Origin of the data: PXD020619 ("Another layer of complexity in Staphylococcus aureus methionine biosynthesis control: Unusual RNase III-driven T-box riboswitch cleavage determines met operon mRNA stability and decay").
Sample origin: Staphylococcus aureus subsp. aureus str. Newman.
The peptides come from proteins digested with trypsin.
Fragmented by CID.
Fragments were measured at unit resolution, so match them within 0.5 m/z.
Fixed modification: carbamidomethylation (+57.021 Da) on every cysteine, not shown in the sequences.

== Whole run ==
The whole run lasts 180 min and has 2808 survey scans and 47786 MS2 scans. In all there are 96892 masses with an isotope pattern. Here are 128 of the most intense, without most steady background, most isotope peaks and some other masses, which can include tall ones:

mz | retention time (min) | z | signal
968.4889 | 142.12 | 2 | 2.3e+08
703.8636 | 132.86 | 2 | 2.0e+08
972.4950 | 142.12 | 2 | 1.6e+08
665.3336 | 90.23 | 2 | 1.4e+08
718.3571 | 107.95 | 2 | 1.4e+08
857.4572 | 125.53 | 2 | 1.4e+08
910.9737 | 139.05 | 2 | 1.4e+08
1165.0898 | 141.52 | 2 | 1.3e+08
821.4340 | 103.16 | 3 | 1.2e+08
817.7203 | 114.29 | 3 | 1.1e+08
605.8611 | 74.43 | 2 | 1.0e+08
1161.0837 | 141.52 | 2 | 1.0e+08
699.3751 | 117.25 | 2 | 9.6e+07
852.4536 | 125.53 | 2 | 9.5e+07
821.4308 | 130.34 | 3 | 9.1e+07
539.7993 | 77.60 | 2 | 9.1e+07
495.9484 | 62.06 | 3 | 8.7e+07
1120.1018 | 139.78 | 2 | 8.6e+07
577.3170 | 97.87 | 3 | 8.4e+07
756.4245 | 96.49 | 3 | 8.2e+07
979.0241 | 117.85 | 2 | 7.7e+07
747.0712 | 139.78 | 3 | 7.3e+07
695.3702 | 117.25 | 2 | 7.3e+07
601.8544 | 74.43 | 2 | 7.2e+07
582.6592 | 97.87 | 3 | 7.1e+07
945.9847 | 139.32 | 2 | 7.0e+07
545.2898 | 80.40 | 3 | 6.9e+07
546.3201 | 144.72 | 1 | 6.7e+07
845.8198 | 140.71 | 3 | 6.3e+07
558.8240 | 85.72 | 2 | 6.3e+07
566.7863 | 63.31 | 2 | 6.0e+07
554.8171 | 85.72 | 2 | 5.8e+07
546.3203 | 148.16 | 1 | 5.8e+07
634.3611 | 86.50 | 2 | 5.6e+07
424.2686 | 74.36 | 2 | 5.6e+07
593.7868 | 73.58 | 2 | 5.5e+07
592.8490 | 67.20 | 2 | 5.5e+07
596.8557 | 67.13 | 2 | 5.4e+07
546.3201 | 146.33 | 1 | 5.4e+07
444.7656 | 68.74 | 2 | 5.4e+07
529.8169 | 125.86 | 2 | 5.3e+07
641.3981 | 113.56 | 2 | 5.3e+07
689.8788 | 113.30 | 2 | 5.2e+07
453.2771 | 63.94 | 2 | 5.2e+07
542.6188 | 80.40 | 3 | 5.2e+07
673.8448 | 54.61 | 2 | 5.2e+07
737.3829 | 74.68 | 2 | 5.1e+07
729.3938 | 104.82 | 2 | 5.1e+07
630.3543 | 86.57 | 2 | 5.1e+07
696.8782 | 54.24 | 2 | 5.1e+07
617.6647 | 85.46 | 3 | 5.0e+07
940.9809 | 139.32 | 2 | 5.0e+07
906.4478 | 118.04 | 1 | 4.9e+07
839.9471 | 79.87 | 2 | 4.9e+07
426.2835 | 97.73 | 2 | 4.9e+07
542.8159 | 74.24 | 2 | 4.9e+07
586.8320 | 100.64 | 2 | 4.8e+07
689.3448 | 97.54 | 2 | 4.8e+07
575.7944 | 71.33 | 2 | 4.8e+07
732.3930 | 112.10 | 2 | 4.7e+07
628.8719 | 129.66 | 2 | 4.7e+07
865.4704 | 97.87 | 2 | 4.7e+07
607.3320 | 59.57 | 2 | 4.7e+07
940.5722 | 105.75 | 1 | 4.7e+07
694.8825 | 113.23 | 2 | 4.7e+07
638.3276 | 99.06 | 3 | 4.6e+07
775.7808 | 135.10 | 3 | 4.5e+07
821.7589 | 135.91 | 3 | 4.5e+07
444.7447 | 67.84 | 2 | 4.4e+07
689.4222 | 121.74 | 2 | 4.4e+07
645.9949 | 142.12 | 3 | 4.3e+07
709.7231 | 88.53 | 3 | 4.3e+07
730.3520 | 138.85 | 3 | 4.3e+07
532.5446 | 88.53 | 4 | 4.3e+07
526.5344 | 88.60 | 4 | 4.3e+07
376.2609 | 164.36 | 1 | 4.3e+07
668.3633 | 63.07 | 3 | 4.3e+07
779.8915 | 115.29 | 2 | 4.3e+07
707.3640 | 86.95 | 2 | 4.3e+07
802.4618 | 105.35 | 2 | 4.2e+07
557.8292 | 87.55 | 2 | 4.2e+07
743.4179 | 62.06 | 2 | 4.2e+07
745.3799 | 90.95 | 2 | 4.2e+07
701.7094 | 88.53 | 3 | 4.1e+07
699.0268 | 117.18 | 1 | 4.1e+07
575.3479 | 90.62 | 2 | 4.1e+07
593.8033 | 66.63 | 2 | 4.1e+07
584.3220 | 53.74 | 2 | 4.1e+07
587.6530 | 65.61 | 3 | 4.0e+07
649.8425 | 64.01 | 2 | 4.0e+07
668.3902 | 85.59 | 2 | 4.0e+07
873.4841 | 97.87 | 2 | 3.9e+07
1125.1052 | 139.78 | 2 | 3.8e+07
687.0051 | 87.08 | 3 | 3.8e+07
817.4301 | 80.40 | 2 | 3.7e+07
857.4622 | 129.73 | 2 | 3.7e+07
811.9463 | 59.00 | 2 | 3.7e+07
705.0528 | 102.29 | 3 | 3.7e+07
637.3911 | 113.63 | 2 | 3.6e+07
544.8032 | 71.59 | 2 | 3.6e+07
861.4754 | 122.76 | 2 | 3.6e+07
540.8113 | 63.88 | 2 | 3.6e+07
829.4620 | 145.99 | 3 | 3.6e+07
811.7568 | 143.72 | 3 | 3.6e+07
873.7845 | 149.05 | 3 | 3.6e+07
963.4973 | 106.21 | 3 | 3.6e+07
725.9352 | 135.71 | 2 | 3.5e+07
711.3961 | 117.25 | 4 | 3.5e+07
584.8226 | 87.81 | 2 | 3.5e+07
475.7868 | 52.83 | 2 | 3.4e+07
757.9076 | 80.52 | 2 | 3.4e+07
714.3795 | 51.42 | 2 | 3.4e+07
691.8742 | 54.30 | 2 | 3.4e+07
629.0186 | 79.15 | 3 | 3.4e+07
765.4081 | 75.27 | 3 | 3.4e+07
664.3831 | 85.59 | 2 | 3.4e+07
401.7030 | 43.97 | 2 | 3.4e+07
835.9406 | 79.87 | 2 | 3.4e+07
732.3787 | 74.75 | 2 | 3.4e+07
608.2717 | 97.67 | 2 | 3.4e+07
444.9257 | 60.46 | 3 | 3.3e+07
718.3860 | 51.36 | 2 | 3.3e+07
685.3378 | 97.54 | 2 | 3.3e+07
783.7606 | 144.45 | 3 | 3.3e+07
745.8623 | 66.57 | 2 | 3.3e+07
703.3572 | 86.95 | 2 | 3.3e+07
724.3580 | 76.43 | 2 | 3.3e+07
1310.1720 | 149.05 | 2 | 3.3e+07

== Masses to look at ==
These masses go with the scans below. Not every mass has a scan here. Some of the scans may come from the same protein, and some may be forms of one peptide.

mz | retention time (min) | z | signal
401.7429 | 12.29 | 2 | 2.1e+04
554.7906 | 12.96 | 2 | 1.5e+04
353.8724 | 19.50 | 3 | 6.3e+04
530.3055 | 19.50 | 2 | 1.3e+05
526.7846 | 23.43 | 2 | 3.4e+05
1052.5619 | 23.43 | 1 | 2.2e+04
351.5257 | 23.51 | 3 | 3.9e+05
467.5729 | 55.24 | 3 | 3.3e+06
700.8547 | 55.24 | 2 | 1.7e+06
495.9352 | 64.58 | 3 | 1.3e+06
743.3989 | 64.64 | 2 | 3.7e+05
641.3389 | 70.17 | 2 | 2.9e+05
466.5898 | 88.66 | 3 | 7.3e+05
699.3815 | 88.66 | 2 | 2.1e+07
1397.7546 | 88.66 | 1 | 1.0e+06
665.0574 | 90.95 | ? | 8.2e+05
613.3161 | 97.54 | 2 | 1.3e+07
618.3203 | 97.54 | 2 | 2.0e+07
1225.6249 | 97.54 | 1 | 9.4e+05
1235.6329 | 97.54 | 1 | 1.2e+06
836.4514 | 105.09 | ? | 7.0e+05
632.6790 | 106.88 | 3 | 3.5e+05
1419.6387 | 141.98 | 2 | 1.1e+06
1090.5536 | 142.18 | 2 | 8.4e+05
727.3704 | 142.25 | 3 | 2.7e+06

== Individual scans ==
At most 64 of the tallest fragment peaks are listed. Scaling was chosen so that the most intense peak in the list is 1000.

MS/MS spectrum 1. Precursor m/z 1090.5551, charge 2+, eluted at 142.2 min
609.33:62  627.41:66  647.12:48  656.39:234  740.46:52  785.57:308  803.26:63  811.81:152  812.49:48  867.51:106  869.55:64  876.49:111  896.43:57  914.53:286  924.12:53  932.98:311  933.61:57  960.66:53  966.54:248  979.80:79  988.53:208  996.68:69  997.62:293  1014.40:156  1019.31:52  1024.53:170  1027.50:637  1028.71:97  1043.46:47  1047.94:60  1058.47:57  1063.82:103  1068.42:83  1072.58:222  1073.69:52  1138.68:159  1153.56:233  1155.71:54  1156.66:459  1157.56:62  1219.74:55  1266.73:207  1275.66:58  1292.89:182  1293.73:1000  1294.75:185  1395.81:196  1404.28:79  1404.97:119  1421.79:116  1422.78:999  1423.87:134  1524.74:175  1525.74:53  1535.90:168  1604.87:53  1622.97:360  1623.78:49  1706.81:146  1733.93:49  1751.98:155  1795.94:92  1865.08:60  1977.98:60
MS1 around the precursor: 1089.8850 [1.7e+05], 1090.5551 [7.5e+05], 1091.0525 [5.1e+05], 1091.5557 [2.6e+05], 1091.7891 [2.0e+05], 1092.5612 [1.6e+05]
Explained peaks:
y6	656.39
y7 +E	785.57
y8 +E	914.53
y9 +L	1027.50
y10 +E	1156.66
y11 +H	1293.73
y12 +E	1422.78
y13 +I	1535.90
y14 +S	1622.97
y15 +E	1751.98
y15++	876.49
y16++ +I	932.98
y17++ +E	997.62
b9	1024.53
b10 +E	1153.56
b11 +L	1266.73
b12 +E	1395.81
b13 +E	1524.74
b16 +SIA	1795.94
y10-H2O	1138.68
y11-H2O	1275.66
y14-H2O	1604.87
y15-H2O	1733.93
y15-H2O++	867.51
y16-H2O++	924.12
y17-H2O++	988.53
b6-H2O	627.41
b7-H2O	740.46
b8-H2O	869.55
b15-H2O	1706.81
b18-H2O	1977.98
y10 isotope	1157.56
y11 isotope	1294.75
y12 isotope	1423.87
b13 isotope	1525.74
y14 isotope	1623.78
Interpretation: SVEIESIEHELEESIASLR[Label:13C(6)15N(4)] [0.99]

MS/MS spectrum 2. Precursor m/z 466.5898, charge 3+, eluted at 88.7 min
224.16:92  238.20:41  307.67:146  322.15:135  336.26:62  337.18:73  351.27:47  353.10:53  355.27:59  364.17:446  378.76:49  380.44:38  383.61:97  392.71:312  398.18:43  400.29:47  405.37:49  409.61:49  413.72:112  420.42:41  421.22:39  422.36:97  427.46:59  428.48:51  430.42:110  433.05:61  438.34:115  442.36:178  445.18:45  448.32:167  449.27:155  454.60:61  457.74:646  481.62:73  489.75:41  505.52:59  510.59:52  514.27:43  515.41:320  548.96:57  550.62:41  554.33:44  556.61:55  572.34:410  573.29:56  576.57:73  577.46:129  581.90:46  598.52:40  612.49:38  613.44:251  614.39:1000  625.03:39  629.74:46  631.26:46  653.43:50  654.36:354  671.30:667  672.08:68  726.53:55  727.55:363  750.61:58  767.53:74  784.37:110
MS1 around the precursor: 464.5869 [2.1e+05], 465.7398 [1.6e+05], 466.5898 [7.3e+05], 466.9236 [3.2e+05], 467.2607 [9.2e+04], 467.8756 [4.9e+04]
Explained peaks:
y4	515.41
y5 +V	614.39
y5++	307.67
y6 +I	727.55
y6++	364.17
y7++ +V	413.72
b4	400.29
b6 +GD	572.34
b7 +V	671.30
b8 +I	784.37
b8++	392.71
b9++ +V	442.36
y11++ or b12-H2O++	613.44
b6 isotope	573.29
Interpretation: TANIGDVIVCTVK[Label:13C(6)15N(2)] [0.99]

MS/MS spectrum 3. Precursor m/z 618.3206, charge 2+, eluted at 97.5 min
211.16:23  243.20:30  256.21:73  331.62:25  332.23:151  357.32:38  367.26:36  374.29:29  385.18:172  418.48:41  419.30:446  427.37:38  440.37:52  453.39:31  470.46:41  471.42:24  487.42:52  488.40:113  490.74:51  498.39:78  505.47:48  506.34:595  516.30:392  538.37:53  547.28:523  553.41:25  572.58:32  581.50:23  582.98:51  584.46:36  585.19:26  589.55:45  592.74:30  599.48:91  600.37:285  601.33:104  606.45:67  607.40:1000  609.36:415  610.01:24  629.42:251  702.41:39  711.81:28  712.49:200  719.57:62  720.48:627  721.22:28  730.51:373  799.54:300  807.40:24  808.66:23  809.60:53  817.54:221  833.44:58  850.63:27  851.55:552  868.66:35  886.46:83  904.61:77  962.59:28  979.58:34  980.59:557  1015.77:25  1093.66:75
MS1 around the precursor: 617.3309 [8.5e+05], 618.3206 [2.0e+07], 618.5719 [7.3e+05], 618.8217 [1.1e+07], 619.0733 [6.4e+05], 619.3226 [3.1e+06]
Explained peaks:
y2 +FR[Label:13C(6)15N(4)]	332.23
y3 +S	419.30
y4 +S	506.34
y5 +T	607.40
y6 +L	720.48
y7 +M	851.55
y8 +E	980.59
y9 +I	1093.66
y9++	547.28
y10++ +A	582.98
b3 +AAI	256.21
b4 +E	385.18
b5 +M	516.30
b6 +L	629.42
b7 +T	730.51
b8 +S	817.54
b9 +S	904.61
y7-H2O	833.44
y8-H2O	962.59
b4-H2O	367.26
b5-H2O	498.39
b7-H2O	712.49
b8-H2O	799.54
b9-H2O	886.46
a4	357.32
y4-H2O or a5	488.40
parent-H2O++	609.36
Interpretation: AAIEMLTSSFR[Label:13C(6)15N(4)] [0.99]

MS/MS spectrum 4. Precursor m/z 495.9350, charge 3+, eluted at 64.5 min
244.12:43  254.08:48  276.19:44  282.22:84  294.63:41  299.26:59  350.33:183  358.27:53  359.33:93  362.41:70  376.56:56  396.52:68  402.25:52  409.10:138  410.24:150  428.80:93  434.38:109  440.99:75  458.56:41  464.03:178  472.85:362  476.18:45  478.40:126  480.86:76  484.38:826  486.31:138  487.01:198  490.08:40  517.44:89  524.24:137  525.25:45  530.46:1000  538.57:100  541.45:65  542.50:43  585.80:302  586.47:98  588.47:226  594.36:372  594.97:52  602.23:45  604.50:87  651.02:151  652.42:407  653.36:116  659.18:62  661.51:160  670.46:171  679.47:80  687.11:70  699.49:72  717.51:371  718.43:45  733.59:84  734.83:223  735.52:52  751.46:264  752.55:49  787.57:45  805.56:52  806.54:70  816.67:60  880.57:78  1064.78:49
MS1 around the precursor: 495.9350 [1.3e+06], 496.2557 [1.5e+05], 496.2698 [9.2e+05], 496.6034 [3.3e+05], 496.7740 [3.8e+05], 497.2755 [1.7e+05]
Explained peaks:
y2 +EK	276.19
y4 +LK	517.44
y5 +A	588.47
y6 +E	717.51
y6++	359.33
y7 +V	816.67
y7++	409.10
y8++ +Q	472.85
y9++ +D	530.46
y10++ +Q	594.36
y11++ +L	651.02
y11+++	434.38
y12++ +G	679.47
b3 +QGL	299.26
y6-H2O	699.49
y6-H2O++	350.33
y8-H2O++	464.03
b3-NH3	282.22
b4-NH3	410.24
b5-H2O	524.24
b6-H2O	652.42
b7-H2O	751.46
b8-H2O	880.57
b12-H2O++	661.51
b6 or b12++	670.46
b6-H2O isotope	653.36
y6 isotope	718.43
b7-H2O isotope	752.55
Interpretation: QGLQDQVEALKEK [0.99]

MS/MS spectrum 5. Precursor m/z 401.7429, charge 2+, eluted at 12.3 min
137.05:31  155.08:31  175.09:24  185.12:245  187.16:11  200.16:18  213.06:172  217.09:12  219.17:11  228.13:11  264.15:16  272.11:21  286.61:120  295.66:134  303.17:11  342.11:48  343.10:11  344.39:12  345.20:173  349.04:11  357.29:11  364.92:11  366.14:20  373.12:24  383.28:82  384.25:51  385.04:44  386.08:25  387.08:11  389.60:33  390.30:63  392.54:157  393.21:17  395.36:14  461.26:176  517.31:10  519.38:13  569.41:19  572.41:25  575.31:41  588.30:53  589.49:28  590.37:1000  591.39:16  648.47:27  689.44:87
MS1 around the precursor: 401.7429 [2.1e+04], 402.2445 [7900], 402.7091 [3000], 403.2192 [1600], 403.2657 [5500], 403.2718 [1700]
Explained peaks:
y1 +R	175.09
y3 +SK	390.30
y4 +A	461.26
y5 +E	590.37
y5++	295.66
y6 +V	689.44
y6++	345.20
b2 +IV	213.06
b3 +E	342.11
y3-NH3	373.12
y5-H2O	572.41
y5-H2O++	286.61
a2	185.12
parent-H2O++	392.54
y5 isotope	591.39
Interpretation: IVEASKR [0.99]

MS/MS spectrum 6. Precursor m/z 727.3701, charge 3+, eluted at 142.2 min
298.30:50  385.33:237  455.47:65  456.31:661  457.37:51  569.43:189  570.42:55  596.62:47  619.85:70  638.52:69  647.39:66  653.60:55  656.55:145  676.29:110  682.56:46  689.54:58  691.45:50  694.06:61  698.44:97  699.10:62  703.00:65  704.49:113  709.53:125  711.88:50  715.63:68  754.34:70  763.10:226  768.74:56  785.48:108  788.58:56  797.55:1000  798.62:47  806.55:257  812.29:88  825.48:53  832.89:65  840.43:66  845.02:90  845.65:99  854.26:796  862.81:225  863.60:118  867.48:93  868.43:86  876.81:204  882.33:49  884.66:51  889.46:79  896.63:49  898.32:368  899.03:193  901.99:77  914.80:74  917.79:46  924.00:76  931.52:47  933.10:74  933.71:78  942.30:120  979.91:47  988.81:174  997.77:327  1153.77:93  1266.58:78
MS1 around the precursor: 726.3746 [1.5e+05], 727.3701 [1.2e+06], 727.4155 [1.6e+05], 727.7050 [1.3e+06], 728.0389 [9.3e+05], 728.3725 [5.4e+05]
The same neutral mass as scan 1, at another charge and at about the same time. Recurring here: that scan's b11, y6, y7, y15++ and y17++.
Explained peaks:
y2 +LR[Label:13C(6)15N(4)]	298.30
y3 +S	385.33
y4 +A	456.31
y5 +I	569.43
y6 +S	656.55
y7 +E	785.48
y11++	647.39
y12++ +E	711.88
y14++ +SI	812.29
y15++ +E	876.81
y17++ +EI	997.77
b11	1266.58
b13++ +EE	763.10
b14++ +S	806.55
b15++ +I	862.81
b16++ +A	898.32
b17++ +S	942.30
y8-H2O	896.63
y15-H2O++	867.48
y17-H2O++	988.81
b14-H2O++	797.55
b15-H2O++	854.26
b16-H2O++	889.46
b12++ or y18+++	698.44
y4 isotope	457.37
y5 isotope	570.42
Interpretation: SVEIESIEHELEESIASLR[Label:13C(6)15N(4)] [0.99]

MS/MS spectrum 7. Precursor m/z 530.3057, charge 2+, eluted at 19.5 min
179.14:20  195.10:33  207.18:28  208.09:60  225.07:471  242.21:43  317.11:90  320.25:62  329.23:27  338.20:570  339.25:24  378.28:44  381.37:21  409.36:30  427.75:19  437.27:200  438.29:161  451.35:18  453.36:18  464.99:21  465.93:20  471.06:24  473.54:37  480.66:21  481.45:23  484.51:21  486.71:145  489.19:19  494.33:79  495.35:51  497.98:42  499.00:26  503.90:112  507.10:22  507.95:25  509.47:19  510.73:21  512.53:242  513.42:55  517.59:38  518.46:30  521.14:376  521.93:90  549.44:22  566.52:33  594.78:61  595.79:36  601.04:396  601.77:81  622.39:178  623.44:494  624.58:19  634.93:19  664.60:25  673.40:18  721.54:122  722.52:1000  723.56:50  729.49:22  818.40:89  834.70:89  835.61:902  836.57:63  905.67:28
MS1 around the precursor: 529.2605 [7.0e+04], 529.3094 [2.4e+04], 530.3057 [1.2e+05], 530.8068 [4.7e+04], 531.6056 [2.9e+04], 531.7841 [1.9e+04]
Explained peaks:
y2 +SK[Label:13C(6)15N(2)]	242.21
y4 +PV	438.29
y5 +Q	566.52
y6 +G	623.44
y7 +V	722.52
y8 +I	835.61
y9++ +H	486.71
b2 +SH	225.07
b3 +I	338.20
b4 +V	437.27
b5 +G	494.33
b6 +Q	622.39
b8 +PV	818.40
b9 +S	905.67
y5-NH3	549.44
b2-H2O	207.18
b3-H2O	320.25
parent-H2O++	521.14
y6 isotope	624.58
y7 isotope	723.56
y8 isotope	836.57
Interpretation: SHIVGQPVSK[Label:13C(6)15N(2)] [0.99]

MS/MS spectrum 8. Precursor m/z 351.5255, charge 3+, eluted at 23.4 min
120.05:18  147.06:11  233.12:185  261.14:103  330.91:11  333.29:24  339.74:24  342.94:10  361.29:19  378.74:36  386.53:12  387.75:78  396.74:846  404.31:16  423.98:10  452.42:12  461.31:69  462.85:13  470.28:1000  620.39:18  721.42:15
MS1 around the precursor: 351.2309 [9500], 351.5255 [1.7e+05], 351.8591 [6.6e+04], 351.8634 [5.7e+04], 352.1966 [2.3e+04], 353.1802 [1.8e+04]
Explained peaks:
y3 +KEK	404.31
y5 +TD	620.39
y6 +T	721.42
y7++ +A	396.74
y8++ +F	470.28
b2 +IF	261.14
y7-H2O++	387.75
y8-H2O++	461.31
a2	233.12
Interpretation: IFATTDKEK [0.99]

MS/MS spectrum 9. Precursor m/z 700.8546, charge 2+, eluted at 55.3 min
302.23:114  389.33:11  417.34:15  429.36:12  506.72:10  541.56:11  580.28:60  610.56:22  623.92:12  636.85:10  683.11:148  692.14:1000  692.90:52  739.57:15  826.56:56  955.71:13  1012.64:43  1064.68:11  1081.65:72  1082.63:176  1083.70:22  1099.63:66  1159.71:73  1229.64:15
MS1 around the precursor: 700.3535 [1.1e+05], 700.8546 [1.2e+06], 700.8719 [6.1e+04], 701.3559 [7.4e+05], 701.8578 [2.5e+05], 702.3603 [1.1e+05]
Explained peaks:
y2 +FK[Label:13C(6)15N(2)]	302.23
y3 +D	417.34
y5 +GK[Label:13C(6)15N(2)]	610.56
y7 +SE	826.56
y9 +GE	1012.64
y10 +F	1159.71
y10++	580.28
b3 +QLF	389.33
b10	1099.63
b4-NH3	429.36
b10-H2O	1081.65
b10-NH3	1082.63
b11-NH3	1229.64
parent-H2O++	692.14
b10-NH3 isotope	1083.70
Interpretation: QLFGESEGK[Label:13C(6)15N(2)]DFK[Label:13C(6)15N(2)] [0.99]

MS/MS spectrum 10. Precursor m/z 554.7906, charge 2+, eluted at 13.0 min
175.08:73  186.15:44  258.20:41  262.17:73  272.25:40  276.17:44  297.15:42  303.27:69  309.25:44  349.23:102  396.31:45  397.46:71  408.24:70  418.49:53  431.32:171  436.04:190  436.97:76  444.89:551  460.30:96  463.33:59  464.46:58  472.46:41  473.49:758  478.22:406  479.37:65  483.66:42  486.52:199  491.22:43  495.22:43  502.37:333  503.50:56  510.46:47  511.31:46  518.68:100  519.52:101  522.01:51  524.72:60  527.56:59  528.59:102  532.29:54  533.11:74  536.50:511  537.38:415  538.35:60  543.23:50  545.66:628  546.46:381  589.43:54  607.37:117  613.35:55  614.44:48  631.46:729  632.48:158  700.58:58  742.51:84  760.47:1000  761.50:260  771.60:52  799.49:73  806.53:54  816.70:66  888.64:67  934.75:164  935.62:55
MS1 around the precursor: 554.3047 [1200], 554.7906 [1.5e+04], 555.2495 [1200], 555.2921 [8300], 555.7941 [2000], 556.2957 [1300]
Explained peaks:
y1 +R	175.08
y2 +K	303.27
y3 +Q	431.32
y4 +A	502.37
y5 +E	631.46
y6 +E	760.47
y7 +K	888.64
y7++	444.89
y8++ +G	473.49
b3 +YGK	349.23
b4 +E	478.22
b5 +E	607.37
b7 +AQ	806.53
y5-H2O	613.35
y6-H2O	742.51
y7-H2O++	436.04
b4-H2O	460.30
parent-H2O++	545.66
b4 isotope	479.37
y4 isotope	503.50
y5 isotope	632.48
y6 isotope	761.50
Interpretation: YGKEEAQKR [0.99]

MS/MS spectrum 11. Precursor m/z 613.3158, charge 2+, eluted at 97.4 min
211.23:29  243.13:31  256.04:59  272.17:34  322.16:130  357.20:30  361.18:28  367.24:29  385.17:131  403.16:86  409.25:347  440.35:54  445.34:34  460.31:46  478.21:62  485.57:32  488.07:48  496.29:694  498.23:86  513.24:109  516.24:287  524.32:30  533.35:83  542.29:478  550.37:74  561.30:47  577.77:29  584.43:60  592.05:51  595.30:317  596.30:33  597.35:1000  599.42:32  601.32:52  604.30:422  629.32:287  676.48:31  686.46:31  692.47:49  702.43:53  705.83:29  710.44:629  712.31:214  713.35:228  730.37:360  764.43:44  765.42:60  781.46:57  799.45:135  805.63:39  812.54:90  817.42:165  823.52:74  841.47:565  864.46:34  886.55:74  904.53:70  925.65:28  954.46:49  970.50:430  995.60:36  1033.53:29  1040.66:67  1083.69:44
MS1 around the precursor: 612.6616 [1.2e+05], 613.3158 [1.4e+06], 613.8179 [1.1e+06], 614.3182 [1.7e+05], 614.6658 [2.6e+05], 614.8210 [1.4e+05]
Against scan 3, the neutral mass is about 10.01 Da lighter. The peaks in common include scan 3's b3, b4, b5, b6, b7, b8 and b9. Moved by the same mass: that scan's y2 to 322.16, y3 to 409.25, y4 to 496.29, y5 to 597.35, y6 to 710.44.
Explained peaks:
y2 +FR	322.16
y3 +S	409.25
y4 +S	496.29
y5 +T	597.35
y6 +L	710.44
y7 +M	841.47
y8 +E	970.50
y9 +I	1083.69
y9++	542.29
y10++ +A	577.77
b3 +AAI	256.04
b4 +E	385.17
b5 +M	516.24
b6 +L	629.32
b7 +T	730.37
b8 +S	817.42
b9 +S	904.53
y4-H2O	478.21
y6-H2O	692.47
y7-H2O	823.52
y9-H2O++	533.35
b4-H2O	367.24
b5-H2O	498.23
b7-H2O	712.31
b7-NH3	713.35
b8-H2O	799.45
b9-H2O	886.55
b10-H2O	1033.53
a4	357.20
a6	601.32
a7	702.43
parent-H2O++	604.30
Interpretation: AAIEMLTSSFR [0.99]

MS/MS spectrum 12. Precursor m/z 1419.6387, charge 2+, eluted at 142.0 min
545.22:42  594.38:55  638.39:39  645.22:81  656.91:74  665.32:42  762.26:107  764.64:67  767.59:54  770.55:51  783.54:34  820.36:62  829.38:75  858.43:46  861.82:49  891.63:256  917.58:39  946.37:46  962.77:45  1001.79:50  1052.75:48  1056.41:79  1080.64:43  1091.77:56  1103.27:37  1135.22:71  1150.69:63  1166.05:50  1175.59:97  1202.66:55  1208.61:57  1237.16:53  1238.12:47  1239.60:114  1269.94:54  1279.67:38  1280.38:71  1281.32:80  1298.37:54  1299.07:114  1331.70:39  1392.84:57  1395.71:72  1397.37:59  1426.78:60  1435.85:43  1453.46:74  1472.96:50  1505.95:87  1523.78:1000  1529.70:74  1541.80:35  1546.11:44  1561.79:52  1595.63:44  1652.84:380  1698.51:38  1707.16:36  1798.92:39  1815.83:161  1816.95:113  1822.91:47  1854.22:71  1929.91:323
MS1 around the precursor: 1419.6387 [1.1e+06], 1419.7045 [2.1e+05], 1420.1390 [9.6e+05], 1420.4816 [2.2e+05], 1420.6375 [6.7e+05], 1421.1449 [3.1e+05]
Explained peaks:
y5	770.55
y6 +F	917.58
y7 +Y	1080.64
y8 +Q	1208.61
y10 +SM	1426.78
y11 +P	1523.78
y11++	762.26
y12 +E	1652.84
y13 +Y	1815.83
y14 +N	1929.91
y4-H2O	638.39
y13-NH3	1798.92
b6-H2O	665.32
b8-H2O	891.63
b12-NH3	1395.71
y13 isotope	1816.95
Interpretation: GYTTEMLINYEPSMQYFNEWWK[Label:13C(6)15N(2)] [0.90]

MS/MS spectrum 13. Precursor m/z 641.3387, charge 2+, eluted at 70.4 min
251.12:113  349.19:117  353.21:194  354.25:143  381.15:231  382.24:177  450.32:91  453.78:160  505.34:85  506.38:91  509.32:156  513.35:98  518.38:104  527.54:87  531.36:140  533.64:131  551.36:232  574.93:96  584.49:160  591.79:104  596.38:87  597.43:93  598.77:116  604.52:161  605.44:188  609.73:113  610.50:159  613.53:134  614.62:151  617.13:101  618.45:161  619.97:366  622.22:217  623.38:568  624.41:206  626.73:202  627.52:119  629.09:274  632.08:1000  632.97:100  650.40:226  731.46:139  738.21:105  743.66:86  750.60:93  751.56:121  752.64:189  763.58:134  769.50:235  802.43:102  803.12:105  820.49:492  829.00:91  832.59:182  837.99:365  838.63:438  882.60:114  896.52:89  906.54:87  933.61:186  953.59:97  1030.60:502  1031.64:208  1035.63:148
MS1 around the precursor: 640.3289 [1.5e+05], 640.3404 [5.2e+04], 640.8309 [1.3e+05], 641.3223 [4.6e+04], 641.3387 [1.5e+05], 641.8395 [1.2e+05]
Explained peaks:
y4	450.32
y5 +T	551.36
y6 +V	650.40
y7 +I	763.58
y8 +G	820.49
y9 +L	933.61
y10++ +Q	531.36
b3 +GYQ	349.19
b7	731.46
b8 +T	832.59
parent-H2O++	632.08
Interpretation: GYQLGIVTSDTK [0.99]

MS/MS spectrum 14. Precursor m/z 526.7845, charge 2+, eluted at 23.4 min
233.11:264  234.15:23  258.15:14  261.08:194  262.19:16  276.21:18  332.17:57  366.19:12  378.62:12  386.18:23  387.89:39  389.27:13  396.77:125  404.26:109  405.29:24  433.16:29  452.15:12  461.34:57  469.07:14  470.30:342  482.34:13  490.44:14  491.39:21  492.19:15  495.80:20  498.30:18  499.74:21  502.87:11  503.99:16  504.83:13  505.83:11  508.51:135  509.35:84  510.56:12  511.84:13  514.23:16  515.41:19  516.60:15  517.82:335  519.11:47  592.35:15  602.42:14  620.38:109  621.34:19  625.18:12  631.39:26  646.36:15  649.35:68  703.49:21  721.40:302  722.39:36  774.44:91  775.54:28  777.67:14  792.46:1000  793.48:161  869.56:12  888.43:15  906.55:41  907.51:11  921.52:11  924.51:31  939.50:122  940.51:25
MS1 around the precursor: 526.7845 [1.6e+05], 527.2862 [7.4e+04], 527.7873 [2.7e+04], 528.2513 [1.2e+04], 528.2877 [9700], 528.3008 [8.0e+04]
The same neutral mass as scan 8, at another charge and at about the same time. The peaks in common include that scan's b2, y3, y5, y6, y7++ and y8++.
Explained peaks:
y3 +KEK	404.26
y5 +TD	620.38
y6 +T	721.40
y7 +A	792.46
y7++	396.77
y8 +F	939.50
y8++	470.30
b2 +IF	261.08
b3 +A	332.17
b4 +T	433.16
b6 +TD	649.35
b8 +KE	906.55
y3-H2O	386.18
y6-H2O	703.49
y7-H2O	774.44
y8-H2O++	461.34
b6-H2O	631.39
a2	233.11
parent-H2O++	517.82
y5 isotope	621.34
y6 isotope	722.39
y7-H2O isotope	775.54
y7 isotope	793.48
b8 isotope	907.51
y8 isotope	940.51
Interpretation: IFATTDKEK [0.99]

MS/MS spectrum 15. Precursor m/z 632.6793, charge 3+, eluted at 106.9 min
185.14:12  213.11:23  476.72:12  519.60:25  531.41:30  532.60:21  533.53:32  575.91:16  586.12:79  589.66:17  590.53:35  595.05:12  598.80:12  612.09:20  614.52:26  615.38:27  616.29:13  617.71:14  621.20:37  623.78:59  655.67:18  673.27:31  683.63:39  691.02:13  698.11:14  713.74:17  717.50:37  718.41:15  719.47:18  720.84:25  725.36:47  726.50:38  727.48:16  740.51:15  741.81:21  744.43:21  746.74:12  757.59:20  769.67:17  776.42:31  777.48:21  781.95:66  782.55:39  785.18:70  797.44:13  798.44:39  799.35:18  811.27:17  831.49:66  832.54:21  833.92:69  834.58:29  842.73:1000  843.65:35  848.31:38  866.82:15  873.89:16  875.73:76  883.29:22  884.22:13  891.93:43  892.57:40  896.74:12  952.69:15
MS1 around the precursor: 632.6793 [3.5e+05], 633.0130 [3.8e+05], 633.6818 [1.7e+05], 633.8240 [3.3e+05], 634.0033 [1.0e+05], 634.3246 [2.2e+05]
Explained peaks:
y5	531.41
y6 +W	717.50
y7 +N	831.49
y10++ +PEI	586.12
y13++ +ERI	785.18
y14++ +D	842.73
b2 +LV	213.11
b9++	533.53
b10++ +N	590.53
b11++ +W	683.63
b15++	875.73
y6 isotope	718.41
y7 isotope	832.54
Interpretation: LVDERIPEINWVEGVK [0.99]

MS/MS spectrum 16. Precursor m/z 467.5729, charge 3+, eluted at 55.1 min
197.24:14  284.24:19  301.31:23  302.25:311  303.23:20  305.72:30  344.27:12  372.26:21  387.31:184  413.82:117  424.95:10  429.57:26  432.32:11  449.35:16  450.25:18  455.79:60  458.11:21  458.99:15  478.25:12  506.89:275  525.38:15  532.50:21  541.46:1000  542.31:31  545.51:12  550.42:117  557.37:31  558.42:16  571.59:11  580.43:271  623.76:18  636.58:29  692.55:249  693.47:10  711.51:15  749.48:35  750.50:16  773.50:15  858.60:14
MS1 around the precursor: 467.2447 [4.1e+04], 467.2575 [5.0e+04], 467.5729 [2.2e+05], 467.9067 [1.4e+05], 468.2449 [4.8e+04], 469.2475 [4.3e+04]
Explained peaks:
y2 +FK[Label:13C(6)15N(2)]	302.25
y5++ +GK[Label:13C(6)15N(2)]D	305.72
y7++ +SE	413.82
y9++ +GE	506.89
y10++ +F	580.43
b10++	550.42
b3-NH3	372.26
b5-H2O	557.37
b10-H2O++	541.46
b7-H2O++ or y10+++	387.31
Interpretation: QLFGESEGK[Label:13C(6)15N(2)]DFK[Label:13C(6)15N(2)] [0.99]

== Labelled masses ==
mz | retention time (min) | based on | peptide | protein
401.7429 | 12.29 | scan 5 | IVEASKR | pgi
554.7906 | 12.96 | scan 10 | YGKEEAQKR | pgi
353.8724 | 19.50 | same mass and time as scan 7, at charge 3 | SHIVGQPVSK[Label:13C(6)15N(2)] | folD
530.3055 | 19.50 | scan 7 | SHIVGQPVSK[Label:13C(6)15N(2)] | folD
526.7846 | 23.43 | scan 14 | IFATTDKEK | pgi
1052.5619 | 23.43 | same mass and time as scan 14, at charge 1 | IFATTDKEK | pgi
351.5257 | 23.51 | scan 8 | IFATTDKEK | pgi
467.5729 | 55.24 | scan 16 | QLFGESEGK[Label:13C(6)15N(2)]DFK[Label:13C(6)15N(2)] | pgi
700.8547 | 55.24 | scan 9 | QLFGESEGK[Label:13C(6)15N(2)]DFK[Label:13C(6)15N(2)] | pgi
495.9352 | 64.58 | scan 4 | QGLQDQVEALKEK | folD
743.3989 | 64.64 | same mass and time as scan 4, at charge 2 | QGLQDQVEALKEK | folD
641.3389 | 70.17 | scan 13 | GYQLGIVTSDTK | Haloacid dehalogenase-like hydrolase (A0A0H3K6G3)
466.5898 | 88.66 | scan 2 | TANIGDVIVCTVK[Label:13C(6)15N(2)] | rplN
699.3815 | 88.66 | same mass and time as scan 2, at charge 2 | TANIGDVIVCTVK[Label:13C(6)15N(2)] | rplN
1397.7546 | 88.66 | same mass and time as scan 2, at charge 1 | TANIGDVIVCTVK[Label:13C(6)15N(2)] | rplN
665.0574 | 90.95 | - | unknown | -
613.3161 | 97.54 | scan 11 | AAIEMLTSSFR | pgi
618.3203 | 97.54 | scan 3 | AAIEMLTSSFR[Label:13C(6)15N(4)] | pgi
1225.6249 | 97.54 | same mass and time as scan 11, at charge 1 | AAIEMLTSSFR | pgi
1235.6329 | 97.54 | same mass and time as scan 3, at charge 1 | AAIEMLTSSFR[Label:13C(6)15N(4)] | pgi
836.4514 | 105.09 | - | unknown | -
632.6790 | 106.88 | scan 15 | LVDERIPEINWVEGVK | Haloacid dehalogenase-like hydrolase (A0A0H3K6G3)
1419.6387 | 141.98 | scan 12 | GYTTEMLINYEPSMQYFNEWWK[Label:13C(6)15N(2)] | pgi
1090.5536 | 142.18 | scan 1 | SVEIESIEHELEESIASLR[Label:13C(6)15N(4)] | perR
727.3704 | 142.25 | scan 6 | SVEIESIEHELEESIASLR[Label:13C(6)15N(4)] | perR

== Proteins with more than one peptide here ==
- Scans 3, 5, 8, 9, 10, 11, 12, 14 and 16: 6 peptides of Glucose-6-phosphate isomerase (pgi, A6QFH3). These scans cover residues 62-68, 90-100, 161-178 and 259-292 of its 443 residues.
- Scans 4 and 7: 2 peptides of Bifunctional protein FolD (folD, A6QFS2). These scans cover residues 17-29 and 167-176 of its 286 residues.
- Scans 13 and 15: 2 peptides of Haloacid dehalogenase-like hydrolase (NWMN_0517, A0A0H3K6G3). These scans cover residues 90-105 and 115-126 of its 227 residues.